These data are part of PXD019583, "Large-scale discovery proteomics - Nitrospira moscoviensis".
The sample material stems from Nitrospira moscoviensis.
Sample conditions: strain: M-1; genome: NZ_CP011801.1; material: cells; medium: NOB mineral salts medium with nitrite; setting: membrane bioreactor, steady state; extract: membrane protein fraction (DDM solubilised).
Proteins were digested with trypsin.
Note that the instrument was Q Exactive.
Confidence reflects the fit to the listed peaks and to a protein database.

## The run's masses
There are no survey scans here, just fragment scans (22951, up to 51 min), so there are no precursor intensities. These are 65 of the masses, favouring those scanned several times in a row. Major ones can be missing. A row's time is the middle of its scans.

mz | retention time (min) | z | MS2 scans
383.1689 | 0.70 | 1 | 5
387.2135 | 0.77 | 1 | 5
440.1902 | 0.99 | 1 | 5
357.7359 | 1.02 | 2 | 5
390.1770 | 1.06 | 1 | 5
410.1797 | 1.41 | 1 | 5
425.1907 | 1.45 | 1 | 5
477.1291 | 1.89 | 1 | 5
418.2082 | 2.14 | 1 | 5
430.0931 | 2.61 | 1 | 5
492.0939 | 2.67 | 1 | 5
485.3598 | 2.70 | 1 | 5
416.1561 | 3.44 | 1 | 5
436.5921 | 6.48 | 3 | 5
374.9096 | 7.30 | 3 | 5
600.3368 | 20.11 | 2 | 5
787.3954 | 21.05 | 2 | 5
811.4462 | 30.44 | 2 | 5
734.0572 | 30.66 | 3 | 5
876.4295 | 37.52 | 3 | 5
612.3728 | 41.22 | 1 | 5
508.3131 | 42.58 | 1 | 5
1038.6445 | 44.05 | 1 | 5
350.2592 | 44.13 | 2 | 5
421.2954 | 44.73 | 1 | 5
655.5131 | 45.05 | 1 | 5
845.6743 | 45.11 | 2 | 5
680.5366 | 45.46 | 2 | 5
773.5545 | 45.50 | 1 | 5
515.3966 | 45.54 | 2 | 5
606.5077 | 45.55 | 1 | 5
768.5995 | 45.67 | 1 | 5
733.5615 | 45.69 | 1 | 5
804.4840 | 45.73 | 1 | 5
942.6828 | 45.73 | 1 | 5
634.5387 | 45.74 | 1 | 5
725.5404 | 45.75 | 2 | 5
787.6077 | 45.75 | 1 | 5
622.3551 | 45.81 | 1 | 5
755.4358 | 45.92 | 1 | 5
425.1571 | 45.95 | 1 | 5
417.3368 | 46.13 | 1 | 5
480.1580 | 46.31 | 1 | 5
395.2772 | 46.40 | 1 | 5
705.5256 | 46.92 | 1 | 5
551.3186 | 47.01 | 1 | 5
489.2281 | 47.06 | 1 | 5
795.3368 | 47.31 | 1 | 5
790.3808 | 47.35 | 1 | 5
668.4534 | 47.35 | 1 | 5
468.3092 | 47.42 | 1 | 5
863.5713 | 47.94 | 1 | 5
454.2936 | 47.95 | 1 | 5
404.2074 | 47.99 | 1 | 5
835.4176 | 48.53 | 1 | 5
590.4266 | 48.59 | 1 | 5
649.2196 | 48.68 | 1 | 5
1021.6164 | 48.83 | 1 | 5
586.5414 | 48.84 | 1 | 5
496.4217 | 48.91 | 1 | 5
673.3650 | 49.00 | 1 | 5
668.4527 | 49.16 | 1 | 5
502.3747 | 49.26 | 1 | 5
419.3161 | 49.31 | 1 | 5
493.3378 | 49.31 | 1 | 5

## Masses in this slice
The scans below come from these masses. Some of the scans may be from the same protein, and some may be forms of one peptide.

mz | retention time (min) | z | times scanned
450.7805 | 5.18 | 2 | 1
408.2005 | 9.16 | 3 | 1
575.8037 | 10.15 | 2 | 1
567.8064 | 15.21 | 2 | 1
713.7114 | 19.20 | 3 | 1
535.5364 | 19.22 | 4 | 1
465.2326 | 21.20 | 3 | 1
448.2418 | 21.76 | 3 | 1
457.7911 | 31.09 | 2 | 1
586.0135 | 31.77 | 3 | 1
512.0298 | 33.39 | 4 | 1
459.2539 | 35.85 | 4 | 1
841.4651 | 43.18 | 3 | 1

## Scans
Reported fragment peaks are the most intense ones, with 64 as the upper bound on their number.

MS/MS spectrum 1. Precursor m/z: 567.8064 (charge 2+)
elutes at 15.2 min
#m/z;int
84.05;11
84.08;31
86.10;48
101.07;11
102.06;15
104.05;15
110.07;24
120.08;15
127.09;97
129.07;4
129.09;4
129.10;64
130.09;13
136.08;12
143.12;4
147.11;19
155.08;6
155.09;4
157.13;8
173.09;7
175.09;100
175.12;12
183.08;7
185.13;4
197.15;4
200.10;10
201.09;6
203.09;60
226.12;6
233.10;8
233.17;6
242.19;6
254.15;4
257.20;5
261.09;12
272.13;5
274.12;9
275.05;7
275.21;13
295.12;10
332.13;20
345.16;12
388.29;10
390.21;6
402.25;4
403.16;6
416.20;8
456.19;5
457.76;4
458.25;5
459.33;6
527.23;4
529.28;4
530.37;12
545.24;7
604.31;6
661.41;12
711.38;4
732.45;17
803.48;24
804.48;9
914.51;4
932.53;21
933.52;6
Rank 1: AMEAAMAALKK
Probability correct: 0.99
Protein: Putative Tol-Pal system protein YbgF (Modular protein) (NITMOv2_3694, A0A0K2GGL8)
Assignments: 84.05 Imm-E-H2O | 84.08 Imm-K-NH3 | 86.10 Imm-L/I | 102.06 Imm-E | 104.05 Imm-M | 129.10 y1-H2O | 130.09 y1-NH3 | 147.11 y1 | 157.13 AL-CO internal | 173.09 EA-CO internal | 175.09 a2 | 183.08 EA-H2O internal | 185.13 AL internal | 201.09 EA internal | 203.09 b2 | 233.10 ME-CO internal | 242.19 LK internal | 257.20 y2-H2O | 261.09 ME internal | 272.13 EAA internal | 274.12 AAM internal | 275.21 y2 | 332.13 b3 | 345.16 AAMA internal | 388.29 y3 | 402.25 y8++ | 403.16 b4 | 456.19 b5-H2O | 457.76 y9-H2O++ | 458.25 y9-NH3++ | 459.33 y4 | 530.37 y5 | 661.41 y6 | 732.45 y7 | 803.48 y8 | 914.51 y9-H2O | 932.53 y9

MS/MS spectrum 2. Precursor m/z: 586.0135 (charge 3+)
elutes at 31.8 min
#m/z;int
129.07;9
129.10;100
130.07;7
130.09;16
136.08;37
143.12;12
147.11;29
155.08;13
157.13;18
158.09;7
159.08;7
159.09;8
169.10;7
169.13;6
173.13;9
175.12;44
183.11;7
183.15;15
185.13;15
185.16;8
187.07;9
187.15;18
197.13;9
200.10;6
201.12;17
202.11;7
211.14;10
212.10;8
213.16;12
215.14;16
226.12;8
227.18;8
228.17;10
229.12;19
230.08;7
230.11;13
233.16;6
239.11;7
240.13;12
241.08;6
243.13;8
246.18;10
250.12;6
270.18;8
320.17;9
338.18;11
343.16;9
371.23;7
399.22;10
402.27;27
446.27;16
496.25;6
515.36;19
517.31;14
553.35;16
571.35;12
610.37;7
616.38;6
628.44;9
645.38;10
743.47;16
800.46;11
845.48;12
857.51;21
Rank 1: VKTLETQVNDLLGVVK
Probability correct: 0.99
Protein: Lipoprotein (NITMOv2_3025, A0A0K2GEQ2)
Assignments: 129.10 y1-H2O | 130.09 y1-NH3 | 147.11 y1 | 173.13 y3++ | 211.14 b2-NH3 | 228.17 b2 | 246.18 y2 | 270.18 LGV internal | 343.16 NDL internal | 402.27 y4 | 515.36 y5 | 571.35 b5 | 628.44 y6 | 743.47 y7 | 800.46 b7 | 857.51 y8
Another precursor seems to contribute: ISHPLPFHLKEGTVLVGTVEEGAAGTLR (5+), giving 175.12 y1 | 201.12 b2 | 338.18 b3 | 446.27 y4 | 517.31 y5 | 645.38 b6

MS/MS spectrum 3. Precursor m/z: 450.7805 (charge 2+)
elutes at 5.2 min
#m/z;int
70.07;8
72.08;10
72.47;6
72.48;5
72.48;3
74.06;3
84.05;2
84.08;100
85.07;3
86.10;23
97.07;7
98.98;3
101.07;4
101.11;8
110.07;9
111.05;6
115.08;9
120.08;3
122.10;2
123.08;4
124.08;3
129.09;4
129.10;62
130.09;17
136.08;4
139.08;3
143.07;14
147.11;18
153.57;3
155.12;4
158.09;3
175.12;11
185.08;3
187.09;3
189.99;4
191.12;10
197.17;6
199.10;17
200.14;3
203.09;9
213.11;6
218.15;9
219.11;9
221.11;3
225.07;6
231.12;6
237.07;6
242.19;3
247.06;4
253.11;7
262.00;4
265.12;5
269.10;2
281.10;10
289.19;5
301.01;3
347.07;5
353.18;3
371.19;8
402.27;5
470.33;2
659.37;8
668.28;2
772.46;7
Rank 1: KLEQLAAK
Probability correct: 0.98
Protein: Putative Tol-Pal system protein YbgF (Modular protein) (NITMOv2_3694, A0A0K2GGL8)
Assignments: 84.05 Imm-E-H2O | 84.08 Imm-K-NH3 | 86.10 Imm-L/I | 101.07 Imm-Q | 101.11 a1 | 129.10 y1-H2O | 130.09 y1-NH3 | 147.11 y1 | 200.14 y2-H2O | 218.15 y2 | 242.19 b2 | 289.19 y3 | 402.27 y4 | 659.37 y6 | 772.46 y7

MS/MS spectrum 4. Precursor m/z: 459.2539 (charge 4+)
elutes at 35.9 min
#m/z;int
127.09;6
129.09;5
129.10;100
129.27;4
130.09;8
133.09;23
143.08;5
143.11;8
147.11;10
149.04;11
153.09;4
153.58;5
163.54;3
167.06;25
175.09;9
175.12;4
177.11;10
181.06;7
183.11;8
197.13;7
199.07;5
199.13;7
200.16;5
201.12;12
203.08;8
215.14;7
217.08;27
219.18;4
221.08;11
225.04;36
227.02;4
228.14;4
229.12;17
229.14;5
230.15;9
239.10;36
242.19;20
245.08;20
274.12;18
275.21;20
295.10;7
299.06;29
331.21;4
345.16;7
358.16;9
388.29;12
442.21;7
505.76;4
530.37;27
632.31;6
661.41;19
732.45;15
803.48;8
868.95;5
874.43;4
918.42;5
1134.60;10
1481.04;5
Against scan 1, this peptide measures about 699.39 Da heavier. Recurring here: that scan's y1, y2, y3, y5, y6, y7 and y8.
Rank 1: IDEITKAMEAAMAALKK
Probability correct: 0.99
Protein: Putative Tol-Pal system protein YbgF (Modular protein) (NITMOv2_3694, A0A0K2GGL8)
Assignments: 129.10 y1-H2O | 130.09 y1-NH3 | 147.11 y1 | 201.12 a2 | 229.12 b2 | 274.12 AAM internal | 275.21 y2 | 331.21 y6++ | 345.16 AAMA internal | 358.16 b3 | 388.29 y3 | 530.37 y5 | 661.41 y6 | 732.45 y7 | 803.48 y8 | 1134.60 y11

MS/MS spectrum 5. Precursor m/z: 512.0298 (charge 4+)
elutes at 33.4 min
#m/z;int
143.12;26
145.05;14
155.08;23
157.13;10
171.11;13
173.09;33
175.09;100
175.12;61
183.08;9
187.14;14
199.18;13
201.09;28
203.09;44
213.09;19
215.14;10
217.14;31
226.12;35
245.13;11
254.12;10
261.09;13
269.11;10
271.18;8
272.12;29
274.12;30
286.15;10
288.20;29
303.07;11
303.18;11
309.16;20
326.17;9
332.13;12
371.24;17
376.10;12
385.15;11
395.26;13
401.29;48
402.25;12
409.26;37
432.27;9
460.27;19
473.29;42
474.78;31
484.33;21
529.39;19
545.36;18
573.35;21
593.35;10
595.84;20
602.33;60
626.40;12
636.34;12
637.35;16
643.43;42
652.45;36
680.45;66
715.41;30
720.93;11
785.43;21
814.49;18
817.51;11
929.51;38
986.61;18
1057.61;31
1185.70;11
Compared with scan 1, the neutral mass is about 910.49 Da heavier. The peaks in common include scan 1's b2 and b3. Moved by the same mass: scan 1's y1 to 1057.61 (y9 here), y2 to 1185.70 (y10 here).
Rank 1: AMEAAMAALKKDVIEAVQR
Probability correct: 0.99
Protein: Putative Tol-Pal system protein YbgF (Modular protein) (NITMOv2_3694, A0A0K2GGL8)
Assignments: 175.09 a2 | 175.12 y1 | 203.09 b2 | 254.12 EAA-H2O internal | 272.12 EAA internal | 274.12 AAM internal | 286.15 y2-NH3 | 303.18 y2 | 332.13 b3 | 385.15 b4-H2O | 402.25 y3 | 473.29 y4 | 593.35 y10++ | 602.33 y5 | 715.41 y6 | 720.93 y13++ | 814.49 y7 | 929.51 y8 | 1057.61 y9 | 1185.70 y10

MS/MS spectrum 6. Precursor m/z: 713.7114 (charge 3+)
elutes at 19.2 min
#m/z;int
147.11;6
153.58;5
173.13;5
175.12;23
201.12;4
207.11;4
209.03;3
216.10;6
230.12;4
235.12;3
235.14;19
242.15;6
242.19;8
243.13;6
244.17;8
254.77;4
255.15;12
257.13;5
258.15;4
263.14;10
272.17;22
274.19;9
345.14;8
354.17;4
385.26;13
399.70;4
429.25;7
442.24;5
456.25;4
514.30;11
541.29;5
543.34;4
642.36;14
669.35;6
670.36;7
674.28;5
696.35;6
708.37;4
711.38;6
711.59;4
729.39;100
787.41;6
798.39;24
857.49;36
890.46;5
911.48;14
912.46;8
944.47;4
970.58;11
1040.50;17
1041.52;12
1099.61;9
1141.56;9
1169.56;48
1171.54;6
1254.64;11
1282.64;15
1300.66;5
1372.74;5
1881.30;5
Rank 1: GAQQRQELEELKSQEIPR
Probability correct: 0.99
Protein: Putative Tol-Pal system protein YbgF (Modular protein) (NITMOv2_3694, A0A0K2GGL8)
Assignments: 175.12 y1 | 216.10 SQ internal | 242.19 LK internal | 243.13 EL internal | 255.15 y2-NH3 | 257.13 b3 | 272.17 y2 | 345.14 SQE internal | 385.26 y3 | 399.70 b7++ | 429.25 y7++ | 456.25 b8++ | 514.30 y4 | 541.29 b5 | 642.36 y5 | 669.35 b6 | 711.38 y6-H2O | 729.39 y6 | 798.39 b7 | 857.49 y7 | 911.48 b8 | 970.58 y8 | 1099.61 y9 | 1141.56 a10 | 1169.56 b10 | 1254.64 a11 | 1282.64 b11

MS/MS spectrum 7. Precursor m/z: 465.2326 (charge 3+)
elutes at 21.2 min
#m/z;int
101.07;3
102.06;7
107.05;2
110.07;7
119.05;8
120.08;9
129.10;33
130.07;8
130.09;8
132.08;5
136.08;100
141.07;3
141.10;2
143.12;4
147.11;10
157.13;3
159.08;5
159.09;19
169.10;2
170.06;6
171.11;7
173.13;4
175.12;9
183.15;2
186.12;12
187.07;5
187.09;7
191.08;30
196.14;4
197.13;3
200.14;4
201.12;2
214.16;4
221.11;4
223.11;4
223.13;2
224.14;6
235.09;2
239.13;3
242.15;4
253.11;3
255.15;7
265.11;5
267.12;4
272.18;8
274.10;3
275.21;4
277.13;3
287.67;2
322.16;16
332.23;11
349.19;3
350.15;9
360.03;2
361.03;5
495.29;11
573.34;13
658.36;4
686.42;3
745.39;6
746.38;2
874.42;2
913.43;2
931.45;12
Rank 1: YWLGESYYGKK
Probability correct: 0.98
Protein: Putative Tol-Pal system protein YbgF (Modular protein) (NITMOv2_3694, A0A0K2GGL8)
Assignments: 102.06 Imm-E | 129.10 y1-H2O | 130.09 y1-NH3 | 136.08 Imm-Y | 143.12 LG-CO internal | 147.11 y1 | 159.08 GE-CO internal | 159.09 Imm-W | 171.11 LG internal | 186.12 GK internal | 187.07 GE internal | 274.10 GES internal | 275.21 y2 | 322.16 a2 | 332.23 y3 | 349.19 YGK internal | 350.15 b2 | 495.29 y4 | 658.36 y5 | 745.39 y6 | 874.42 y7 | 913.43 y8-H2O | 931.45 y8

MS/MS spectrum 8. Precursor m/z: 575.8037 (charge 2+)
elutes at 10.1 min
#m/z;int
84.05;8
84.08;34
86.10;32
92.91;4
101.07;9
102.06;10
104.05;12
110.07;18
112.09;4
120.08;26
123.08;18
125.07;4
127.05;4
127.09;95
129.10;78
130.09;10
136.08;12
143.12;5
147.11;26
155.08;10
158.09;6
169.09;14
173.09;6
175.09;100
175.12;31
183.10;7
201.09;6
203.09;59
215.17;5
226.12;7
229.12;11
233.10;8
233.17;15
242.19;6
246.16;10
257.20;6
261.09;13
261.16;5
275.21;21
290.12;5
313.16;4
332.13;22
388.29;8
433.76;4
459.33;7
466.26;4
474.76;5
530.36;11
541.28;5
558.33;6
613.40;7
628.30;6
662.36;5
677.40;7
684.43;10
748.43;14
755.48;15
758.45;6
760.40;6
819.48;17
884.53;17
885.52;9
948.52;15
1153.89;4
Compared with scan 1, the neutral mass is about 15.99 Da heavier. Recurring here: that scan's b2, b3, y1, y2, y3, y4 and y5. Moved by the same mass: scan 1's y6 to 677.40, y7 to 748.43, y8 to 819.48, y9 to 948.52.
Rank 1: AMEAAM[Oxidation]AALKK
Probability correct: 0.99
Protein: Putative Tol-Pal system protein YbgF (Modular protein) (NITMOv2_3694, A0A0K2GGL8)
Assignments: 84.05 Imm-E-H2O | 84.08 Imm-K-NH3 | 86.10 Imm-L/I | 102.06 Imm-E | 104.05 Imm-M | 129.10 y1-H2O | 130.09 y1-NH3 | 147.11 y1 | 175.09 a2 | 203.09 b2 | 257.20 y2-H2O | 275.21 y2 | 332.13 b3 | 388.29 y3 | 459.33 y4 | 474.76 y9++ | 530.36 y5 | 613.40 y6-CH4SO | 677.40 y6 | 748.43 y7 | 755.48 y8-CH4SO | 819.48 y8 | 948.52 y9

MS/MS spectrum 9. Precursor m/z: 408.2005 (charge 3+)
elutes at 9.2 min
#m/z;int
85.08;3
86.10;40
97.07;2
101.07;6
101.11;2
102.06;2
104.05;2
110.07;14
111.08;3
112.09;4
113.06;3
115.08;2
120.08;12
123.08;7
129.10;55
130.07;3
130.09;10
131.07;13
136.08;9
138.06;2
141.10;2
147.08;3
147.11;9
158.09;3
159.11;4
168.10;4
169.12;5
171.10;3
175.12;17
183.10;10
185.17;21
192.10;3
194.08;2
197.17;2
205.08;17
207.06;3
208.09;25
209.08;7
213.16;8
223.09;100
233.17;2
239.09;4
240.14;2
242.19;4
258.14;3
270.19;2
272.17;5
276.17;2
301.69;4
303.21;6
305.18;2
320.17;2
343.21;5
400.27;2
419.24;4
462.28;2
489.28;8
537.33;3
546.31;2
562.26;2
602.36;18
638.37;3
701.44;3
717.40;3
Rank 1: VASRFDEQDR
Probability correct: 0.25
Protein: Putative Tol-Pal system protein YbgF (Modular protein) (NITMOv2_3694, A0A0K2GGL8), if the peptide is right
Assignments: 101.07 Imm-Q | 102.06 Imm-E | 112.09 Imm-R-NH3 | 120.08 Imm-F | 158.09 y1-NH3 | 175.12 y1 | 240.14 b3-H2O | 258.14 b3 | 562.26 y9++
Another precursor seems to contribute: RYVAM[Oxidation]GGQITHKPR (4+), giving 272.17 y2 | 320.17 b2 | 400.27 y3 | 419.24 b3 | 537.33 y4 | 638.37 y5

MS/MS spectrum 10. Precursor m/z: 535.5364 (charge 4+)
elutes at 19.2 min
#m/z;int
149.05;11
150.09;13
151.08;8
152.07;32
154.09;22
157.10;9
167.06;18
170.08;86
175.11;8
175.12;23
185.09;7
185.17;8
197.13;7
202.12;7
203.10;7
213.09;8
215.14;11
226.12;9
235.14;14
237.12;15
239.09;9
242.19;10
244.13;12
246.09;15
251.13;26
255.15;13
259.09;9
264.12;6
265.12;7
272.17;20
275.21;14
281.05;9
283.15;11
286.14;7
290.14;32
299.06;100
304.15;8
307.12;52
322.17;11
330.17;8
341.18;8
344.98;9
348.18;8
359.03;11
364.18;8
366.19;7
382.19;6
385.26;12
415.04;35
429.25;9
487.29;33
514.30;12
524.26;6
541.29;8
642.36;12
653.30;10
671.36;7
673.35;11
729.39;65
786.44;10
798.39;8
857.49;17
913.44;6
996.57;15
The same neutral mass as scan 6, in a different charge state and at about the same time. Shared peaks include that scan's y1, y2, y3, y4, y5, y6, y7 and y7++.
Rank 1: GAQQRQELEELKSQEIPR
Probability correct: 0.99
Protein: Putative Tol-Pal system protein YbgF (Modular protein) (NITMOv2_3694, A0A0K2GGL8)
Assignments: 175.12 y1 | 255.15 y2-NH3 | 272.17 y2 | 385.26 y3 | 429.25 y7++ | 514.30 y4 | 524.26 b5-NH3 | 541.29 b5 | 642.36 y5 | 729.39 y6 | 798.39 b7 | 857.49 y7
Another precursor seems to contribute: TTMNYPIIADPDKK (3+), giving 203.10 b2 | 275.21 y2 | 487.29 y4 | 673.35 y6 | 786.44 y7 | 996.57 y9

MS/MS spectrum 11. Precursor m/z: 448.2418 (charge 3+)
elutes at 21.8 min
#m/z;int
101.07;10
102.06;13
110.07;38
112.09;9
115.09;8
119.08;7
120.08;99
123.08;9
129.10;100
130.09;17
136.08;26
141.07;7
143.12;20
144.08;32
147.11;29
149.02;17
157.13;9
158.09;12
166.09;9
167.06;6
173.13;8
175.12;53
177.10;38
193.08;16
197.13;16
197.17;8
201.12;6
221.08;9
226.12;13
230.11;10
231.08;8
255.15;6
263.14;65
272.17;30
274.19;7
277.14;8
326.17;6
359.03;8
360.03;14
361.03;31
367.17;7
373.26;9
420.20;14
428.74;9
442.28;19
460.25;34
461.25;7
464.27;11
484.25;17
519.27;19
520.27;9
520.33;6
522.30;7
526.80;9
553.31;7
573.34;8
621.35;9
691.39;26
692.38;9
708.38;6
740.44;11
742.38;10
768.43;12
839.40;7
Rank 1: KLDNRDPQLPF
Probability correct: 0.90
Protein: Serine acetyltransferase (cysE, A0A0K2GG70)
Assignments: 101.07 Imm-Q | 112.09 Imm-R-NH3 | 120.08 Imm-F | 166.09 y1 | 263.14 y2 | 484.25 b8++ | 742.38 b6

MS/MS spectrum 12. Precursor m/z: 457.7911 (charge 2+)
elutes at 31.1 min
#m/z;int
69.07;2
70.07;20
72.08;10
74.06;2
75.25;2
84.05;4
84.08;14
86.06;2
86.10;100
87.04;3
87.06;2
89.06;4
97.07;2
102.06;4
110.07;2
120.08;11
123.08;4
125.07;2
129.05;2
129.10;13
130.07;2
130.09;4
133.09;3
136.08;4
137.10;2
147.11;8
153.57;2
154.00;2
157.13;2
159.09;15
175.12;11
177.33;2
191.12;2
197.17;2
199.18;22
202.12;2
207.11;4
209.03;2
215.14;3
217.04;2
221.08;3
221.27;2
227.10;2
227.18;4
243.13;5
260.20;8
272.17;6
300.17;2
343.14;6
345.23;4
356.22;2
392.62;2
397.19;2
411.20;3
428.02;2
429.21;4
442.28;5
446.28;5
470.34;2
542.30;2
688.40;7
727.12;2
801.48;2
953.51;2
Rank 1: LLELWLK
Probability correct: 0.99
Protein: Uncharacterized protein (NITMOv2_1720, A0A0K2GB17)
Assignments: 84.05 Imm-E-H2O | 84.08 Imm-K-NH3 | 86.10 Imm-L/I | 102.06 Imm-E | 129.10 y1-H2O | 130.09 y1-NH3 | 147.11 y1 | 159.09 Imm-W | 199.18 a2 | 215.14 LE-CO internal | 227.18 b2 | 243.13 LE internal | 260.20 y2 | 272.17 LW-CO internal | 300.17 LW internal | 356.22 b3 | 411.20 ELW-H2O internal | 429.21 ELW internal | 446.28 y3 | 542.30 LELW internal | 688.40 y5 | 801.48 y6

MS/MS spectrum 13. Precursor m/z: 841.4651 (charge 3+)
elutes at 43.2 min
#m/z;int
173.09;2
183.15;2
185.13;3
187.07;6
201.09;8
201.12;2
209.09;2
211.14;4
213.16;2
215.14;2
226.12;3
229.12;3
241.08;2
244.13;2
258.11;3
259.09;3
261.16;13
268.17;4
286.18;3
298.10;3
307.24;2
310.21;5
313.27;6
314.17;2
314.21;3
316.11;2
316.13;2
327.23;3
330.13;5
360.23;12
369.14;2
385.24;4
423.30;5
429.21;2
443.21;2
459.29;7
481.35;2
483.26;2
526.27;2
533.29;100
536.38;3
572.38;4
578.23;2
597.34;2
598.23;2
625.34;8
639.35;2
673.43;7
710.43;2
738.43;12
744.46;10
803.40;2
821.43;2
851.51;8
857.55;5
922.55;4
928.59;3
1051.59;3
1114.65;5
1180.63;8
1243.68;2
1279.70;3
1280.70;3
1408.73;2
Rank 1: FLKLLEIGTDLGMALRMVGASMR
Probability correct: 0.35
Protein: Lipoprotein (NITMOv2_2705, A0A0K2GDT7), if the peptide is right
Assignments: 261.16 b2 | 744.46 b6 | 857.55 b7
Another precursor seems to contribute: MGKPLVIIAEEVEGEALATLVVNK (3+), giving 360.23 y3 | 459.29 y4 | 572.38 y5 | 673.43 y6 | 1114.65 y11 | 1243.68 y12

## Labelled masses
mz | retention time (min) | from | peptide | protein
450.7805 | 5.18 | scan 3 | KLEQLAAK | Putative Tol-Pal system protein YbgF (Modular protein) (A0A0K2GGL8)
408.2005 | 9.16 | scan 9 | VASRFDEQDR (only a guess) | Putative Tol-Pal system protein YbgF (Modular protein) (A0A0K2GGL8), if the peptide is right
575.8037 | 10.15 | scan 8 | AMEAAM[Oxidation]AALKK | Putative Tol-Pal system protein YbgF (Modular protein) (A0A0K2GGL8)
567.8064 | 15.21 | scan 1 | AMEAAMAALKK | Putative Tol-Pal system protein YbgF (Modular protein) (A0A0K2GGL8)
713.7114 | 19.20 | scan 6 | GAQQRQELEELKSQEIPR | Putative Tol-Pal system protein YbgF (Modular protein) (A0A0K2GGL8)
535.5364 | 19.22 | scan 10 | GAQQRQELEELKSQEIPR | Putative Tol-Pal system protein YbgF (Modular protein) (A0A0K2GGL8)
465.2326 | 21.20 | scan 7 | YWLGESYYGKK | Putative Tol-Pal system protein YbgF (Modular protein) (A0A0K2GGL8)
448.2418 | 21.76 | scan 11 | KLDNRDPQLPF | cysE
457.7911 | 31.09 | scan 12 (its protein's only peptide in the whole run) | LLELWLK | Uncharacterized protein (A0A0K2GB17) (rests on one peptide)
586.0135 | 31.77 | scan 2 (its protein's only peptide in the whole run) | VKTLETQVNDLLGVVK | Lipoprotein (A0A0K2GEQ2) (rests on one peptide)
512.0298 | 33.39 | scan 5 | AMEAAMAALKKDVIEAVQR | Putative Tol-Pal system protein YbgF (Modular protein) (A0A0K2GGL8)
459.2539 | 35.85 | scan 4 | IDEITKAMEAAMAALKK | Putative Tol-Pal system protein YbgF (Modular protein) (A0A0K2GGL8)
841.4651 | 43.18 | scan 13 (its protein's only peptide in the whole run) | FLKLLEIGTDLGMALRMVGASMR (only a guess) | Lipoprotein (A0A0K2GDT7), if the peptide is right (rests on one peptide)

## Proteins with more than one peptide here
- Scans 1, 3, 4, 5, 6, 7, 8 and 10: 6 peptides of Putative Tol-Pal system protein YbgF (Modular protein) (NITMOv2_3694, A0A0K2GGL8). These scans cover residues 64-81, 116-123, 150-174 and 446-456 of its 529 residues. Scan 9 may belong here too.